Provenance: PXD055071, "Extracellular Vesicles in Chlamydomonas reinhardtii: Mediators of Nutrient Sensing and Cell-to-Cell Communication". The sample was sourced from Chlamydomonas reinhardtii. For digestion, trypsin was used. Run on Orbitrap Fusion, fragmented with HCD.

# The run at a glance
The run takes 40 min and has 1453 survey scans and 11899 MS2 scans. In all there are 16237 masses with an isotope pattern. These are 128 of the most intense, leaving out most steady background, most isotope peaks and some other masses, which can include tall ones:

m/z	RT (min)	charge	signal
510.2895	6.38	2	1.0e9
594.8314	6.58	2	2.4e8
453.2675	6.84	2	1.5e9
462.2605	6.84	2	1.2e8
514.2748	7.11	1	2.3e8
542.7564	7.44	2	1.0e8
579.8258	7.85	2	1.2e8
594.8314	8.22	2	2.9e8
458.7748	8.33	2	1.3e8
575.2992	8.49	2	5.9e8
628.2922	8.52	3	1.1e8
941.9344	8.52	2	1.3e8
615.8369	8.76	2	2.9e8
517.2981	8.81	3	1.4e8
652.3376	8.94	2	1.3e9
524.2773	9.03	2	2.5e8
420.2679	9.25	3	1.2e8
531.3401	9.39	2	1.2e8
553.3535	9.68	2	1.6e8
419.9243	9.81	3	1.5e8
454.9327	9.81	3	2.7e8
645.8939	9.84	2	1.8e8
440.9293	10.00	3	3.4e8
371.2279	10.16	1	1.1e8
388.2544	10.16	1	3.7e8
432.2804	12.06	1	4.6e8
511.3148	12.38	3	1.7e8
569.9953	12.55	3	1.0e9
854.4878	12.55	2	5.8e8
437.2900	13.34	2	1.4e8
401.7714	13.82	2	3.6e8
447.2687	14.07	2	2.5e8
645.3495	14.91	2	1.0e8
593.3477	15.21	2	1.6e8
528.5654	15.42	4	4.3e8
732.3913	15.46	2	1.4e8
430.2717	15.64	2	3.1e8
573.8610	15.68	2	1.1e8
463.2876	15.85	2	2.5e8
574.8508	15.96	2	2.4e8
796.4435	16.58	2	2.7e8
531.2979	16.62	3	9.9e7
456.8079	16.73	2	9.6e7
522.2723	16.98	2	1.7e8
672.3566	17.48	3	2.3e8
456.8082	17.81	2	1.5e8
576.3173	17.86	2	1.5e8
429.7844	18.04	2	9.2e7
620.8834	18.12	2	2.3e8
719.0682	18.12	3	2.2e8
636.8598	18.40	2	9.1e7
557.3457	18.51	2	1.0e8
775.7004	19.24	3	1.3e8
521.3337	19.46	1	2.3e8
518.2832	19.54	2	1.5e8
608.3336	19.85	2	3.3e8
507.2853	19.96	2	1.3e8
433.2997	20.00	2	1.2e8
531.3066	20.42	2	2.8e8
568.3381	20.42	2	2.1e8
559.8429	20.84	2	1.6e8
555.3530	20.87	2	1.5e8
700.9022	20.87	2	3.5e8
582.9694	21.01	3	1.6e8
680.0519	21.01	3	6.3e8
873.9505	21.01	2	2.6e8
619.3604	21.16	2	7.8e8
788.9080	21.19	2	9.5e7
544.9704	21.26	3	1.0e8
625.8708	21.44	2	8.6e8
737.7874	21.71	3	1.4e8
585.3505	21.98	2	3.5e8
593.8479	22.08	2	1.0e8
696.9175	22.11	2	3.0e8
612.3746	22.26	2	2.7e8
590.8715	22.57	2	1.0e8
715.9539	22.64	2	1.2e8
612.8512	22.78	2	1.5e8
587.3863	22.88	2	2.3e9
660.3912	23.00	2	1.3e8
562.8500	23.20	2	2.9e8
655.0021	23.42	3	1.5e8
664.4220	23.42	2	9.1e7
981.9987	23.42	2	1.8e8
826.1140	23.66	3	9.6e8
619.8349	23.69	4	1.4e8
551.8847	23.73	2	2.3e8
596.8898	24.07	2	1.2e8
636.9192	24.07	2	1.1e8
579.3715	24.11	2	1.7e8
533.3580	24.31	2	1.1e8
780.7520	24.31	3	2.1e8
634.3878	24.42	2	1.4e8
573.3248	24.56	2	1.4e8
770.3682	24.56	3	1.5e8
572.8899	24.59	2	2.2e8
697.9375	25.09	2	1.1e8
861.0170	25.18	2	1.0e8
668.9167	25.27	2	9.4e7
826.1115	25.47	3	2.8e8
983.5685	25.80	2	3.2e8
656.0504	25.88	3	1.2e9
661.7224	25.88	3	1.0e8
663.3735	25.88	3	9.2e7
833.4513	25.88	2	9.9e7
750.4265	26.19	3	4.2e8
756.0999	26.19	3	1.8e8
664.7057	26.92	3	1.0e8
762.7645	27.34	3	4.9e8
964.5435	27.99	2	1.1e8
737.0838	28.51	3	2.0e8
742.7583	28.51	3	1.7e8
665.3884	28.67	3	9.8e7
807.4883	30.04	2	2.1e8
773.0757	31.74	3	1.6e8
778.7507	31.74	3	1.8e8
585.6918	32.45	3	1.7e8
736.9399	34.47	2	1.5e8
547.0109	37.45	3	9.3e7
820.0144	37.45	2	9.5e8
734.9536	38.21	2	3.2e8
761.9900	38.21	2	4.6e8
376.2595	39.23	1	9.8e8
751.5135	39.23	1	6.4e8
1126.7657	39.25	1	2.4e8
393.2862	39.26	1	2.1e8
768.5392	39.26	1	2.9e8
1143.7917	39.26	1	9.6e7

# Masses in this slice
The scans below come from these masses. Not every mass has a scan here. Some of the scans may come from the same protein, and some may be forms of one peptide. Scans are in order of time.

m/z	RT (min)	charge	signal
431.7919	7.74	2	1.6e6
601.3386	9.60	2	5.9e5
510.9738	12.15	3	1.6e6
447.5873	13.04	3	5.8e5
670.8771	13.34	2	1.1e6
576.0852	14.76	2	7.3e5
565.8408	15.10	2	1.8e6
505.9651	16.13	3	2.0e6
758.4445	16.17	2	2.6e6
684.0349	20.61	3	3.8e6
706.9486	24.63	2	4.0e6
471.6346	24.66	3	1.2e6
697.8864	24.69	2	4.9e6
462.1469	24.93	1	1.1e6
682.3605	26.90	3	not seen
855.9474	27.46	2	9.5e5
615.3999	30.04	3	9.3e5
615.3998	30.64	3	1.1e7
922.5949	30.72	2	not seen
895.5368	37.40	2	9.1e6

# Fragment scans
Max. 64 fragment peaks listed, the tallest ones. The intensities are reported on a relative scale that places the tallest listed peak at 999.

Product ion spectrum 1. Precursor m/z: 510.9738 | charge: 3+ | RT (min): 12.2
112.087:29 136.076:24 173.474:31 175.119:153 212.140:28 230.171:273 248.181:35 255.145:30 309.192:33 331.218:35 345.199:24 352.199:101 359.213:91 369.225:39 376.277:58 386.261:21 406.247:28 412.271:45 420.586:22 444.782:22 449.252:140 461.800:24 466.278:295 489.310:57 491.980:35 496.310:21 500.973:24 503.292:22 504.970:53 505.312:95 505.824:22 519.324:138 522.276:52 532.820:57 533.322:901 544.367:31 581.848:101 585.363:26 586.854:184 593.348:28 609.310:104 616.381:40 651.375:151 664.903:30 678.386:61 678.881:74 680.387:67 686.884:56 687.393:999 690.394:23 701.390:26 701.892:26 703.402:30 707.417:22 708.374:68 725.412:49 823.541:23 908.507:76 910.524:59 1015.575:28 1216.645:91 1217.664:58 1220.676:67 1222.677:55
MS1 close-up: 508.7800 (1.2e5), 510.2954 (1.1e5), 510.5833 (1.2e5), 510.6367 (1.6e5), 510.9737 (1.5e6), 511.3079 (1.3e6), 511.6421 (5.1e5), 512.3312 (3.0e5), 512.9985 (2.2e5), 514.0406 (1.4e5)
Explained peaks: 175.119 [y1 +R], 369.225 [y3 +PP], 466.278 [y4 +P], 823.541 [y5 +K(+229.16)], 412.271 [y5^2], 586.854 [y8^2 +YSV], 359.213 [b1 +(+229.16)-E], 522.276 [b2 +Y], 609.310 [b3 +S], 708.374 [b4 +V], 533.322 [b5^2 +K(+229.16)], 581.848 [b6^2 +P], 255.145 [y2-NH3], 352.199 [y3-NH3], 449.252 [y4-NH3], 331.218 [a1], 680.387 [a4], 504.970 [precursor-H2O^3], 544.367 [int SVK(+229.16)], 112.087 [Imm-R-NH3], 136.076 [Imm-Y], 230.171 [tag ion]
Call: (+229.16)-EYSVK(+229.16)PPPR
Probability correct: 0.99
Protein: Hydroxyproline O-arabinosyltransferase-like domain-containing protein (CHLRE_16g690000v5, A8JB80)

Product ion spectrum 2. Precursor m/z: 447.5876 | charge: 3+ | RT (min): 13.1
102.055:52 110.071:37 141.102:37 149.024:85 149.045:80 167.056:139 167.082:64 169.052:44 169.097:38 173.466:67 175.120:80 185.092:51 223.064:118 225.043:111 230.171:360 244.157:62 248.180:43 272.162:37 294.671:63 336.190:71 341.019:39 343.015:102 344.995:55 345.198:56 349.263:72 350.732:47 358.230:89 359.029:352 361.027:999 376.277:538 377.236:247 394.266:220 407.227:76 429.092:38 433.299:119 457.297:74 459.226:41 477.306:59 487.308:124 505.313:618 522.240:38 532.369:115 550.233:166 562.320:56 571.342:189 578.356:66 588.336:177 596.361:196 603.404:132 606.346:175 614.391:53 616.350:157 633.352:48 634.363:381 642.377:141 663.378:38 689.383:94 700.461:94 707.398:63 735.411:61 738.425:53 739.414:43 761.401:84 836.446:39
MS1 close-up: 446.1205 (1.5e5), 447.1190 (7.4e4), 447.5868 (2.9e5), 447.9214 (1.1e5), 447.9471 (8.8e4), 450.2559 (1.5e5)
Explained peaks: 376.277 [y1 +K(+229.16)], 505.313 [y2 +E], 634.363 [y3 +E], 735.411 [y4 +T], 377.236 [b1 +(+229.16)-F], 606.346 [b3 +QT], 707.398 [b4 +T], 836.446 [b5 +E], 487.308 [y2-H2O], 244.157 [y2-H2O^2], 616.350 [y3-H2O], 588.336 [b3-H2O], 689.383 [b4-H2O], 477.306 [a2], 578.356 [a3], 102.055 [Imm-E], 230.171 [tag ion]
Call: (+229.16)-FQTTEEK(+229.16)
Probability correct: 0.98
Protein: Uncharacterized protein (CHLRE_10g417700v5, A8ID84)

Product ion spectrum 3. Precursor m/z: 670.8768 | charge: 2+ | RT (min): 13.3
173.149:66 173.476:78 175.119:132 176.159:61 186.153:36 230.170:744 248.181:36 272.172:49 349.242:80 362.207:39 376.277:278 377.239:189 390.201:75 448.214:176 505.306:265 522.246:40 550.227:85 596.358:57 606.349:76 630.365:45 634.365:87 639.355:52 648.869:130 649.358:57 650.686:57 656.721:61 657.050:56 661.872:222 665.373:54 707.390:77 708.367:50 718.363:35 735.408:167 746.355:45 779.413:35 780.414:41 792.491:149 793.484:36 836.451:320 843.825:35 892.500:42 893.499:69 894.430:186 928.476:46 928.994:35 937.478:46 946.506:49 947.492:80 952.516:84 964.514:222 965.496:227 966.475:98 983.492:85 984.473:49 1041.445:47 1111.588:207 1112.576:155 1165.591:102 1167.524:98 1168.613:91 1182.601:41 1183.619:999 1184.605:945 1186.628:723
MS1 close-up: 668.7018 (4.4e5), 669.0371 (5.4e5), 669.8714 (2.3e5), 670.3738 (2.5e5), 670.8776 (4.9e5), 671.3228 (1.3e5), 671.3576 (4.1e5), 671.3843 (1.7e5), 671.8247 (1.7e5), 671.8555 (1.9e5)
Same neutral mass as scan 2, at another charge and at about the same time. The peaks in common include scan 2's b1, b3, b4, b5, y1, y3 and y4.
Explained peaks: 376.277 [y1 +K(+229.16)], 634.365 [y3 +EE], 735.408 [y4 +T], 964.514 [y6 +QT], 377.239 [b1 +(+229.16)-F], 505.306 [b2 +Q], 606.349 [b3 +T], 707.390 [b4 +T], 836.451 [b5 +E], 965.496 [b6 +E], 946.506 [y6-H2O], 947.492 [y6-NH3], 349.242 [a1], 661.872 [precursor-H2O^2], 230.170 [tag ion]
Call: (+229.16)-FQTTEEK(+229.16)
Probability correct: 0.99
Protein: Uncharacterized protein (CHLRE_10g417700v5, A8ID84)

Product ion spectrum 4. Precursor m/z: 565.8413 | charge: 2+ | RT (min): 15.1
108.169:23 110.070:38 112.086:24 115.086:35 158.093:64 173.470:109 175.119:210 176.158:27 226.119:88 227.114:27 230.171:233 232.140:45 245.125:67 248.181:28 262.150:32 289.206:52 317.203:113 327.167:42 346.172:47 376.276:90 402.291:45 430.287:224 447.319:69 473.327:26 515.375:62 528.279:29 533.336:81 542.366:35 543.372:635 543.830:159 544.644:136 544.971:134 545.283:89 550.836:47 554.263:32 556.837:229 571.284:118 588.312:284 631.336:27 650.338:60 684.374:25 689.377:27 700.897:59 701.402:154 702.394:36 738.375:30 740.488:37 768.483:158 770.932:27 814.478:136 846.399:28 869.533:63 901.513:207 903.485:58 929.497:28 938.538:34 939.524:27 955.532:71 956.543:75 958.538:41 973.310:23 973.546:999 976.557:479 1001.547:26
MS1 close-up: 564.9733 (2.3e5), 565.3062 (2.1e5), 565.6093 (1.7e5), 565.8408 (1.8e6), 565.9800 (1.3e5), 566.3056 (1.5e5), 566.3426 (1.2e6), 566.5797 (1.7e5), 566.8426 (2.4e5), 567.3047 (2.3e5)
Explained peaks: 175.119 [y1 +R], 262.150 [y2 +S], 588.312 [y5 +PQT], 701.402 [y6 +L], 814.478 [y7 +L], 317.203 [b1 +(+229.16)-S], 430.287 [b2 +L], 543.372 [b3 +L], 768.483 [b5 +PQ], 869.533 [b6 +T], 158.093 [y1-NH3], 245.125 [y2-NH3], 346.172 [y3-NH3], 571.284 [y5-NH3], 684.374 [y6-NH3], 289.206 [a1], 402.291 [a2], 515.375 [a3], 740.488 [a5], 556.837 [precursor-H2O^2], 226.119 [int PQ], 327.167 [int PQT], 112.086 [Imm-R-NH3], 230.171 [tag ion]
Call: (+229.16)-SLLPQTSR
Probability correct: 0.99
Protein: Uncharacterized protein (CHLRE_10g417700v5, A8ID84)

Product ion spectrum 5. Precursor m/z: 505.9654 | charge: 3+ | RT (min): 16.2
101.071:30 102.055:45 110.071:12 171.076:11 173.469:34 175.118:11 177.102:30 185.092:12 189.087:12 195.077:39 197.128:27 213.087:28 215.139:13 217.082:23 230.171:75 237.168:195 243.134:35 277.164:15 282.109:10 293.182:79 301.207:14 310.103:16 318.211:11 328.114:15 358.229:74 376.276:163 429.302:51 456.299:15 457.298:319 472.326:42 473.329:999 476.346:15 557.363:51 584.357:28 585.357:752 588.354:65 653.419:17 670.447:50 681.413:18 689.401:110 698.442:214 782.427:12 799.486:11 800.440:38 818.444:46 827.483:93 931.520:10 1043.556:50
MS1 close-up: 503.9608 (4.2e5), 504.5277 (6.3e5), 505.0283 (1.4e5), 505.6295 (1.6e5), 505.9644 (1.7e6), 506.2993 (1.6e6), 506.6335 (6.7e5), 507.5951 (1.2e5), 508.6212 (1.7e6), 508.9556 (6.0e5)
Explained peaks: 376.276 [y1 +K(+229.16)], 473.329 [y2 +P], 237.168 [y2^2], 588.354 [y3 +D], 689.401 [y4 +T], 818.444 [y5 +E], 301.207 [b1 +(+229.16)-A], 358.229 [b2 +G], 457.298 [b3 +V], 585.357 [b4 +Q], 698.442 [b5 +I], 827.483 [b6 +E], 1043.556 [b8 +TD], 456.299 [y2-NH3], 800.440 [y5-H2O], 681.413 [b5-NH3], 429.302 [a3], 557.363 [a4], 670.447 [a5], 799.486 [a6], 185.092 [int DP-CO], 189.087 [int TD-CO], 213.087 [int DP], 215.139 [int IE-CO], 217.082 [int TD], 243.134 [int IE], 101.071 [Imm-Q], 102.055 [Imm-E], 230.171 [tag ion]
Call: (+229.16)-AGVQIETDPK(+229.16)
Probability correct: 0.99
Protein: E1 ubiquitin-activating enzyme (CHLRE_09g386400v5, A8J1C1)

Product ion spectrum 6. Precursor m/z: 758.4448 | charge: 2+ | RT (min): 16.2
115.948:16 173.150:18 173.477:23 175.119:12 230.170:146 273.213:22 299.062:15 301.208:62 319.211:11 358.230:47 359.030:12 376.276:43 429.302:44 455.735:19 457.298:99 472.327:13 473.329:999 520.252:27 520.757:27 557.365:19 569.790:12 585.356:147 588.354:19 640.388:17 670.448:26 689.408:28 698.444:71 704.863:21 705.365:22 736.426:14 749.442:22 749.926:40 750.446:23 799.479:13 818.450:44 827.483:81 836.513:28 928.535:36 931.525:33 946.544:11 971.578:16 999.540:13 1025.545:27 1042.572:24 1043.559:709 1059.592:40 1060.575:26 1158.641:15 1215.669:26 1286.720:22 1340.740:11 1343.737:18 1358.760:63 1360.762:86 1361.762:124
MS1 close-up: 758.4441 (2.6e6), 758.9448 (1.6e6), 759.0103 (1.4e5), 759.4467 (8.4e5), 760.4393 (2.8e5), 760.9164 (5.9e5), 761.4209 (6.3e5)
The same neutral mass as scan 5, in a different charge state and at about the same time. Recurring here: that scan's b5, b6, b8, y1, y2, y3, y4 and y5.
Explained peaks: 376.276 [y1 +K(+229.16)], 473.329 [y2 +P], 588.354 [y3 +D], 689.408 [y4 +T], 818.450 [y5 +E], 931.525 [y6 +I], 1059.592 [y7 +Q], 1158.641 [y8 +V], 1215.669 [y9 +G], 301.208 [b1 +(+229.16)-A], 358.230 [b2 +G], 457.298 [b3 +V], 585.356 [b4 +Q], 698.444 [b5 +I], 827.483 [b6 +E], 928.535 [b7 +T], 1043.559 [b8 +D], 1042.572 [y7-NH3], 1025.545 [b8-H2O], 273.213 [a1], 429.302 [a3], 557.365 [a4], 670.448 [a5], 749.442 [precursor-H2O^2], 749.926 [precursor-NH3^2], 230.170 [tag ion]
Call: (+229.16)-AGVQIETDPK(+229.16)
Probability correct: 0.99
Protein: E1 ubiquitin-activating enzyme (CHLRE_09g386400v5, A8J1C1)

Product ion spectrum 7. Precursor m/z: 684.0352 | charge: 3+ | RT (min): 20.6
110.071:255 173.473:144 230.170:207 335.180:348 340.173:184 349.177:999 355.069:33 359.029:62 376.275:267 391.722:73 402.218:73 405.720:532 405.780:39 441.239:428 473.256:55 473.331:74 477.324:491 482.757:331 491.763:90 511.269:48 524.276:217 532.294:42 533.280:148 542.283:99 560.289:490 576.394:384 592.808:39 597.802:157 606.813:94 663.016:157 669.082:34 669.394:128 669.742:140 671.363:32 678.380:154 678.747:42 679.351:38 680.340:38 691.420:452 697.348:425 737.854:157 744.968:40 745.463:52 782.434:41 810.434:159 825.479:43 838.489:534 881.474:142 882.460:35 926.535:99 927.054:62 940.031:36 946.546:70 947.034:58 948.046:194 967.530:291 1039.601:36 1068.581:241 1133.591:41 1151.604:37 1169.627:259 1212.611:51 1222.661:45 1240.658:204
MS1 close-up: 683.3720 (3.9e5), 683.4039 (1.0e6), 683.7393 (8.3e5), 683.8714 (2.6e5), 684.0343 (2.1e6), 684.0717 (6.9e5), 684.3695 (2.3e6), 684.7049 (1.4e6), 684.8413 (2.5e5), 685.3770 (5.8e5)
Explained peaks: 376.275 [y1 +K(+229.16)], 477.324 [y2 +T], 576.394 [y3 +V], 691.420 [y4 +D], 838.489 [y5 +F], 967.530 [y6 +E], 1068.581 [y7 +T], 1169.627 [y8 +T], 1240.658 [y9 +A], 882.460 [y14^2], 402.218 [b2 +(+229.16)-GD], 473.256 [b3 +A], 560.289 [b4 +S], 697.348 [b5 +H], 349.177 [b5^2], 810.434 [b6 +L], 405.720 [b6^2], 881.474 [b7 +A], 441.239 [b7^2], 491.763 [b8^2 +T], 542.283 [b9^2 +T], 1212.611 [b10 +E], 606.813 [b10^2], 680.340 [b11^2 +F], 737.854 [b12^2 +D], 1151.604 [y8-H2O], 1222.661 [y9-H2O], 340.173 [b5-H2O^2], 482.757 [b8-H2O^2], 533.280 [b9-H2O^2], 597.802 [b10-H2O^2], 532.294 [a4], 782.434 [a6], 110.071 [Imm-H], 230.170 [tag ion]
Call: (+229.16)-GDASHLATTEFDVTK(+229.16)
Probability correct: 0.99
Protein: Uncharacterized protein (CHLRE_10g417700v5, A8ID84)

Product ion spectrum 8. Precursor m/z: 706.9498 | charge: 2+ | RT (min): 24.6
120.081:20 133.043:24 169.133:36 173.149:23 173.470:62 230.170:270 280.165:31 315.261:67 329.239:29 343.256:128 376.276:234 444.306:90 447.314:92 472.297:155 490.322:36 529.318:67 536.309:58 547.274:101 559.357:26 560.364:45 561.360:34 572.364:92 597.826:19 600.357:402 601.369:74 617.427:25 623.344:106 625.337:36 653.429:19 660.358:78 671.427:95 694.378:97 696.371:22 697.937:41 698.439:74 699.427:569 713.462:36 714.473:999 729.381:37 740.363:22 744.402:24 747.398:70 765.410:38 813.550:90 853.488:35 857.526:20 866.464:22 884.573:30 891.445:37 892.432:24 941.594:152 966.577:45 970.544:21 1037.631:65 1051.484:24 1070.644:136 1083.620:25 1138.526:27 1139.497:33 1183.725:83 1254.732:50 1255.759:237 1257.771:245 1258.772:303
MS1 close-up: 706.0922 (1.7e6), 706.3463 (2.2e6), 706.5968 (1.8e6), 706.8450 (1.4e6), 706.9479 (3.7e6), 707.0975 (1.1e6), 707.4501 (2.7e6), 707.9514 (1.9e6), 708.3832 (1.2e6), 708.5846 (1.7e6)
Explained peaks: 376.276 [y1 +K(+229.16)], 447.314 [y2 +A], 617.427 [y4 +GL], 714.473 [y5 +P], 813.550 [y6 +V], 884.573 [y7 +A], 941.594 [y8 +G], 1070.644 [y9 +E], 343.256 [b1 +(+229.16)-L], 472.297 [b2 +E], 529.318 [b3 +G], 600.357 [b4 +A], 699.427 [b5 +V], 853.488 [b7 +PG], 966.577 [b8 +L], 1037.631 [b9 +A], 315.261 [a1], 444.306 [a2], 572.364 [a4], 671.427 [a5], 697.937 [precursor-H2O^2], 698.439 [precursor-NH3^2], 230.170 [tag ion]
Call: (+229.16)-LEGAVPGLAK(+229.16)
Probability correct: 0.99
Protein: E1 ubiquitin-activating enzyme (CHLRE_09g386400v5, A8J1C1)

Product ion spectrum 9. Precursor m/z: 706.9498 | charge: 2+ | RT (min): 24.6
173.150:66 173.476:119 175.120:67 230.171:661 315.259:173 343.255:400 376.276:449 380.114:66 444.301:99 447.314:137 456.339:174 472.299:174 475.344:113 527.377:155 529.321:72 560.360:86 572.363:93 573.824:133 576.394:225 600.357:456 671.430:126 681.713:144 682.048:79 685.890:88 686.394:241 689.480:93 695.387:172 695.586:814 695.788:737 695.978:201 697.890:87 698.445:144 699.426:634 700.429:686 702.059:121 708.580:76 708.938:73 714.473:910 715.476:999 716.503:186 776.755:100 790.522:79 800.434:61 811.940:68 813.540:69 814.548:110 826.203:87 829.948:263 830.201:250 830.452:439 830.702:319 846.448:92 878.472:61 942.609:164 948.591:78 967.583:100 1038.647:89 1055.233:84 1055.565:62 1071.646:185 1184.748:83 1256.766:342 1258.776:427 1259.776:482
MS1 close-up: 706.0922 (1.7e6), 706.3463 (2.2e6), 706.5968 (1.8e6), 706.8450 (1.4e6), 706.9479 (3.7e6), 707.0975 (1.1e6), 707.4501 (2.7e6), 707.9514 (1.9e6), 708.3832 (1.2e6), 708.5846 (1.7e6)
The same precursor as scan 8 and at about the same time. Shared peaks include that scan's b2, b3, b4, b5, y1, y2, y5 and y6.
Explained peaks: 376.276 [y1 +K(+229.16)], 447.314 [y2 +A], 714.473 [y5 +PGL], 813.540 [y6 +V], 343.255 [b1 +(+229.16)-L], 472.299 [b2 +E], 529.321 [b3 +G], 600.357 [b4 +A], 699.426 [b5 +V], 315.259 [a1], 444.301 [a2], 572.363 [a4], 671.430 [a5], 230.171 [tag ion]
Call: (+229.16)-LEGAVPGLAK(+229.16)
Probability correct: 0.99
Protein: E1 ubiquitin-activating enzyme (CHLRE_09g386400v5, A8J1C1)

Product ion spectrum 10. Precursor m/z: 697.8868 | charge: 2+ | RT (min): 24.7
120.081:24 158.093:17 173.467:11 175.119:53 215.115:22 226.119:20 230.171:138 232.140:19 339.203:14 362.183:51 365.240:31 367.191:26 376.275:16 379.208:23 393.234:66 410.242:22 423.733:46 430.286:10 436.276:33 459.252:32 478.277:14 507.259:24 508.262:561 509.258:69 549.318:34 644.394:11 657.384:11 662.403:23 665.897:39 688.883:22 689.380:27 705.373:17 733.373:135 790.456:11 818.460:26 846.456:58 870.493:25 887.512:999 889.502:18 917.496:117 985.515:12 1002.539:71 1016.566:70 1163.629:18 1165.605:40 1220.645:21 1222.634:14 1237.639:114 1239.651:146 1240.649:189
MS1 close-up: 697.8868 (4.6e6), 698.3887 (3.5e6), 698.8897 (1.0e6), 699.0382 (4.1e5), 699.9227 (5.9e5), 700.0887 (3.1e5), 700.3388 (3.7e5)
Explained peaks: 175.119 [y1 +R], 232.140 [y2 +G], 379.208 [y3 +F], 478.277 [y4 +V], 549.318 [y5 +A], 662.403 [y6 +I], 790.456 [y7 +Q], 887.512 [y8 +P], 1002.539 [y9 +D], 393.234 [b1 +(+229.16)-Y], 508.262 [b2 +D], 733.373 [b4 +PQ], 846.456 [b5 +I], 917.496 [b6 +A], 1016.566 [b7 +V], 1163.629 [b8 +F], 1220.645 [b9 +G], 158.093 [y1-NH3], 215.115 [y2-NH3], 362.183 [y3-NH3], 870.493 [y8-NH3], 985.515 [y9-NH3], 365.240 [a1], 705.373 [a4], 818.460 [a5], 889.502 [a6], 688.883 [precursor-H2O^2], 689.380 [precursor-NH3^2], 226.119 [int PQ], 339.203 [int PQI], 410.242 [int PQIA], 120.081 [Imm-F], 230.171 [tag ion]
Call: (+229.16)-YDPQIAVFGR
Probability correct: 0.99
Protein: E1 ubiquitin-activating enzyme (CHLRE_09g386400v5, A8J1C1)

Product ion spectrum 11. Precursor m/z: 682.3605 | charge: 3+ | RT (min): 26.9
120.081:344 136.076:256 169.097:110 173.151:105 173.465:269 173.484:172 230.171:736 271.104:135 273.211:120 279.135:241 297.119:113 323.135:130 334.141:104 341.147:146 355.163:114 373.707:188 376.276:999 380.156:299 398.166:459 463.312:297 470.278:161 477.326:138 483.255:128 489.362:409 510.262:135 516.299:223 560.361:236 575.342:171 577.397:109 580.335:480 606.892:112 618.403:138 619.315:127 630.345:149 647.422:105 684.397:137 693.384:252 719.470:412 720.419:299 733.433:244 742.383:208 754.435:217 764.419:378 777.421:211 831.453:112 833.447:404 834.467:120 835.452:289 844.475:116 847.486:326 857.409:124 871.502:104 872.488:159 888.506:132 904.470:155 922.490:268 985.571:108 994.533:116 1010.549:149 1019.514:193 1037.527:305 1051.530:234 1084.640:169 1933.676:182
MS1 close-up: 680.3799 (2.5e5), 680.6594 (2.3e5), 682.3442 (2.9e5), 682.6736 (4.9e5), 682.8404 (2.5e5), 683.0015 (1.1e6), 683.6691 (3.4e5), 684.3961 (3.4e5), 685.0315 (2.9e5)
Explained peaks: 376.276 [y1 +K(+229.16)], 489.362 [y2 +L], 618.403 [y3 +E], 733.433 [y4 +D], 847.486 [y5 +N], 994.533 [y6 +F], 693.384 [b4], 764.419 [b5 +A], 835.452 [b6 +A], 922.490 [b7 +S], 1051.530 [b8 +E], 904.470 [b7-H2O], 120.081 [Imm-F], 230.171 [tag ion]
Call: (+229.16)-SFQTAASEFNDELK(+229.16)
Probability correct: 0.99
Protein: Uncharacterized protein (CHLRE_10g438550v5, A8IIS8)

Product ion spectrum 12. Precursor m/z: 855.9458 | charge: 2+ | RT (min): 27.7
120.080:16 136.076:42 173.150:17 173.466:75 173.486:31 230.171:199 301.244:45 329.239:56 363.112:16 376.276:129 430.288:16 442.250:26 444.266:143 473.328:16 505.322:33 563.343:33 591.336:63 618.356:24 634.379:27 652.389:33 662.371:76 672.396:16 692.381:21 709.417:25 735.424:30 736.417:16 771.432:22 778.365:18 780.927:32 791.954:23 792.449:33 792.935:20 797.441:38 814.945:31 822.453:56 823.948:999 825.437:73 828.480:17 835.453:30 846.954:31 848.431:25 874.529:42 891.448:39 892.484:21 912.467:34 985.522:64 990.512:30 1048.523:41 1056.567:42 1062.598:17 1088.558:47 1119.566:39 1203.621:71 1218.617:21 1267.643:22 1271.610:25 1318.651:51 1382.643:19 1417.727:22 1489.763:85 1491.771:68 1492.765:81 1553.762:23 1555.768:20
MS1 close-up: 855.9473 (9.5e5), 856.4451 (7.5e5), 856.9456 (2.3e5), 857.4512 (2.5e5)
Explained peaks: 376.276 [y1 +K(+229.16)], 505.322 [y2 +E], 652.389 [y3 +F], 1382.643 [y9], 329.239 [b1 +(+229.16)-V], 444.266 [b2 +D], 591.336 [b3 +F], 662.371 [b4 +A], 825.437 [b5 +Y], 912.467 [b6 +S], 634.379 [y3-H2O], 735.424 [y4-CH4SO], 822.453 [y5-CH4SO], 985.522 [y6-CH4SO], 1203.621 [y8-CH4SO], 1318.651 [y9-CH4SO], 1271.610 [b9-CH4SO], 301.244 [a1], 563.343 [a3], 797.441 [a5], 823.948 [precursor-CH4SO^2], 120.080 [Imm-F], 136.076 [Imm-Y], 230.171 [tag ion]
Call: (+229.16)-VDFAYSM(+15.99)FEK(+229.16)
Probability correct: 0.99
Protein: Uncharacterized protein (CHLRE_10g417700v5, A8ID84)

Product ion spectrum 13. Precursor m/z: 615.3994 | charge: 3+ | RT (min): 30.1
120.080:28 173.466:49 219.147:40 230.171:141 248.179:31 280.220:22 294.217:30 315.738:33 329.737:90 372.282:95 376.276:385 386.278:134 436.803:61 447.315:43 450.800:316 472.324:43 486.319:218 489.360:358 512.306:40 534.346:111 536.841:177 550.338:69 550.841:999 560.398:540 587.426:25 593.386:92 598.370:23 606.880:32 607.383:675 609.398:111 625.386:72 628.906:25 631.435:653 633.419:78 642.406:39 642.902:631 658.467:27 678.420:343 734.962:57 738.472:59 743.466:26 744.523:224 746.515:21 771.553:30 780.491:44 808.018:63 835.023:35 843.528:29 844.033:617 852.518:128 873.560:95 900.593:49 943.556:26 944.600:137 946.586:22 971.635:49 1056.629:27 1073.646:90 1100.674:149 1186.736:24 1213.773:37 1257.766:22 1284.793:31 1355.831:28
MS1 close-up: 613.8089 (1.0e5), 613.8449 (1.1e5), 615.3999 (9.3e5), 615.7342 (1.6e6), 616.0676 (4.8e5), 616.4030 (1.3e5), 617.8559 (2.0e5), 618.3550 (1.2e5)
Explained peaks: 376.276 [y1 +K(+229.16)], 489.360 [y2 +L], 560.398 [y3 +A], 631.435 [y4 +A], 744.523 [y5 +L], 873.560 [y6 +E], 944.600 [y7 +A], 1073.646 [y8 +E], 1186.736 [y9 +I], 1257.766 [y10 +A], 587.426 [b1 +(+229.16)-K(+229.16)], 294.217 [b1^2], 658.467 [b2 +A], 329.737 [b2^2], 771.553 [b3 +I], 386.278 [b3^2], 900.593 [b4 +E], 450.800 [b4^2], 971.635 [b5 +A], 486.319 [b5^2], 1100.674 [b6 +E], 550.841 [b6^2], 607.383 [b7^2 +L], 1284.793 [b8 +A], 642.902 [b8^2], 1355.831 [b9 +A], 678.420 [b9^2], 734.962 [b10^2 +L], 609.398 [precursor-H2O^3], 230.171 [tag ion]
Call: (+229.16)-K(+229.16)AIEAELAALK(+229.16)
Probability correct: 0.99
Protein: Uncharacterized protein (CHLRE_10g417700v5, A8ID84)

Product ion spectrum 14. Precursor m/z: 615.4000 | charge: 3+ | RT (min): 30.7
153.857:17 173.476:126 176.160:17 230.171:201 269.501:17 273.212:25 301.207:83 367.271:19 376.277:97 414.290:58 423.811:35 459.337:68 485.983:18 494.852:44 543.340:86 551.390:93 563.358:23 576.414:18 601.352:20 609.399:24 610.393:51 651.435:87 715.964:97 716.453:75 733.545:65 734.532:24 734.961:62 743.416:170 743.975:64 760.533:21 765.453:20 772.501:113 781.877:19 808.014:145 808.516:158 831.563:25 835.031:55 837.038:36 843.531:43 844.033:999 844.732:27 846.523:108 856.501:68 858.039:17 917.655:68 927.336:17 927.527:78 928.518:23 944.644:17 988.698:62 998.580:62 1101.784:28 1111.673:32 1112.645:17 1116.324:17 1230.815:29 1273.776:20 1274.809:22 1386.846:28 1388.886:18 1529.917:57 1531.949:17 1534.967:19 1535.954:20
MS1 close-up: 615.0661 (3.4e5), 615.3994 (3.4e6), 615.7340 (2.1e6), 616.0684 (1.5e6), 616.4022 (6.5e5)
Explained peaks: 376.277 [y1 +K(+229.16)], 733.545 [y2 +K(+229.16)], 367.271 [y2^2], 423.811 [y3^2 +L], 917.655 [y4 +A], 459.337 [y4^2], 988.698 [y5 +A], 494.852 [y5^2], 1101.784 [y6 +L], 551.390 [y6^2], 1230.815 [y7 +E], 651.435 [y8^2 +A], 715.964 [y9^2 +E], 772.501 [y10^2 +I], 301.207 [b1 +(+229.16)-A], 414.290 [b2 +I], 543.340 [b3 +E], 743.416 [b5 +AE], 856.501 [b6 +L], 927.527 [b7 +A], 998.580 [b8 +A], 1111.673 [b9 +L], 734.961 [b10^2 +K(+229.16)], 273.212 [a1], 609.399 [precursor-H2O^3], 230.171 [tag ion]
Call: (+229.16)-AIEAELAALK(+229.16)K(+229.16)
Probability correct: 0.99
Protein: Uncharacterized protein (CHLRE_10g417700v5, A8ID84)

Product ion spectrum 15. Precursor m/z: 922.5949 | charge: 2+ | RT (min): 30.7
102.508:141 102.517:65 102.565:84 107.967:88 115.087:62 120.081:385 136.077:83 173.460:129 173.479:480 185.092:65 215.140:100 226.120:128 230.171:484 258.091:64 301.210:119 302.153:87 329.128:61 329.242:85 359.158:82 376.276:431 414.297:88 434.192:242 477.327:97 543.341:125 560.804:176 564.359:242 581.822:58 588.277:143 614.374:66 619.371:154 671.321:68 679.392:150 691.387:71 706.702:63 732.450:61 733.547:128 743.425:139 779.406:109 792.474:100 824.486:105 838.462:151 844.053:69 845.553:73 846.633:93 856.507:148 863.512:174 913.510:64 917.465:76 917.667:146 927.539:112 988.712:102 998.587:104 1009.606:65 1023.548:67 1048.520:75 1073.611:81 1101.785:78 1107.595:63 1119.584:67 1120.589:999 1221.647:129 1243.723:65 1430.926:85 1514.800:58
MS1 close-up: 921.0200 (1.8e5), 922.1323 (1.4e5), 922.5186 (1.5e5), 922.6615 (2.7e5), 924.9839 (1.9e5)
The same neutral mass as scan 14, at another charge and at about the same time. Recurring here: scan 14's b6, b7, b8, y1, y2, y4, y5 and y6.
Explained peaks: 376.276 [y1 +K(+229.16)], 733.547 [y2 +K(+229.16)], 846.633 [y3 +L], 917.667 [y4 +A], 988.712 [y5 +A], 1101.785 [y6 +L], 1430.926 [y9 +EAE], 301.210 [b1 +(+229.16)-A], 414.297 [b2 +I], 543.341 [b3 +E], 614.374 [b4 +A], 743.425 [b5 +E], 856.507 [b6 +L], 927.539 [b7 +A], 998.587 [b8 +A], 230.171 [tag ion]
Call: (+229.16)-AIEAELAALK(+229.16)K(+229.16)
Probability correct: 0.99
Protein: Uncharacterized protein (CHLRE_10g417700v5, A8ID84)

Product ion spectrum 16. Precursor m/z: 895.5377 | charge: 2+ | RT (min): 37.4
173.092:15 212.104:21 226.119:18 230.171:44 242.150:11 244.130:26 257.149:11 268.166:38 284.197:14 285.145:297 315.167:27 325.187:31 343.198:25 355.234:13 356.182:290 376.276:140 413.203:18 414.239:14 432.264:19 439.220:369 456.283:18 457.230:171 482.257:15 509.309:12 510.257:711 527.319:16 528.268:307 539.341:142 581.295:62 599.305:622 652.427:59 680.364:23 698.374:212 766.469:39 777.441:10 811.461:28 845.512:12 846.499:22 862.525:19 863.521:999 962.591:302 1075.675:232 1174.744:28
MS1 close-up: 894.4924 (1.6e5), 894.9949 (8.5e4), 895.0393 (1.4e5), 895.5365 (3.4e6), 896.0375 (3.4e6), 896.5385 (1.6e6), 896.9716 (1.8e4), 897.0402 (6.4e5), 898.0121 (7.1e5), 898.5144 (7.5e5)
Explained peaks: none
Call: unidentified

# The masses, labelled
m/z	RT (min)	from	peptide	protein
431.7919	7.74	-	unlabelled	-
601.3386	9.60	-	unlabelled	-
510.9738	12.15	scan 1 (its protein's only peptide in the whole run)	(+229.16)-EYSVK(+229.16)PPPR	Hydroxyproline O-arabinosyltransferase-like domain-containing protein (A8JB80) (rests on one peptide)
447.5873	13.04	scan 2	(+229.16)-FQTTEEK(+229.16)	Uncharacterized protein (A8ID84)
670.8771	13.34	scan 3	(+229.16)-FQTTEEK(+229.16)	Uncharacterized protein (A8ID84)
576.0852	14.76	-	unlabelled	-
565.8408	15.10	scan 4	(+229.16)-SLLPQTSR	Uncharacterized protein (A8ID84)
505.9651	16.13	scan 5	(+229.16)-AGVQIETDPK(+229.16)	E1 ubiquitin-activating enzyme (A8J1C1)
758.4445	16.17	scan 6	(+229.16)-AGVQIETDPK(+229.16)	E1 ubiquitin-activating enzyme (A8J1C1)
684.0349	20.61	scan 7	(+229.16)-GDASHLATTEFDVTK(+229.16)	Uncharacterized protein (A8ID84)
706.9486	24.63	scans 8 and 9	(+229.16)-LEGAVPGLAK(+229.16)	E1 ubiquitin-activating enzyme (A8J1C1)
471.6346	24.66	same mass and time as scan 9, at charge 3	(+229.16)-LEGAVPGLAK(+229.16)	E1 ubiquitin-activating enzyme (A8J1C1)
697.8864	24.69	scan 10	(+229.16)-YDPQIAVFGR	E1 ubiquitin-activating enzyme (A8J1C1)
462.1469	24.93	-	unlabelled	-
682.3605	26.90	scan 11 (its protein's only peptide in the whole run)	(+229.16)-SFQTAASEFNDELK(+229.16)	Uncharacterized protein (A8IIS8) (rests on one peptide)
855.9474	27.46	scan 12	(+229.16)-VDFAYSM(+15.99)FEK(+229.16)	Uncharacterized protein (A8ID84)
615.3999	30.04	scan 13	(+229.16)-K(+229.16)AIEAELAALK(+229.16)	Uncharacterized protein (A8ID84)
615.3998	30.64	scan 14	(+229.16)-AIEAELAALK(+229.16)K(+229.16)	Uncharacterized protein (A8ID84)
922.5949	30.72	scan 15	(+229.16)-AIEAELAALK(+229.16)K(+229.16)	Uncharacterized protein (A8ID84)
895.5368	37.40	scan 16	unlabelled	-

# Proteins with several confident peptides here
- Scans 2, 3, 4, 7, 12, 13, 14 and 15: 6 peptides of Uncharacterized protein (CHLRE_10g417700v5, A8ID84). These scans cover residues 142-153, 192-201, 289-303, 342-349 and 371-377 of its 386 residues.
- Scans 5, 6, 8, 9 and 10: 3 peptides of E1 ubiquitin-activating enzyme (CHLRE_09g386400v5, A8J1C1). These scans cover residues 443-452, 807-816 and 842-851 of its 1061 residues.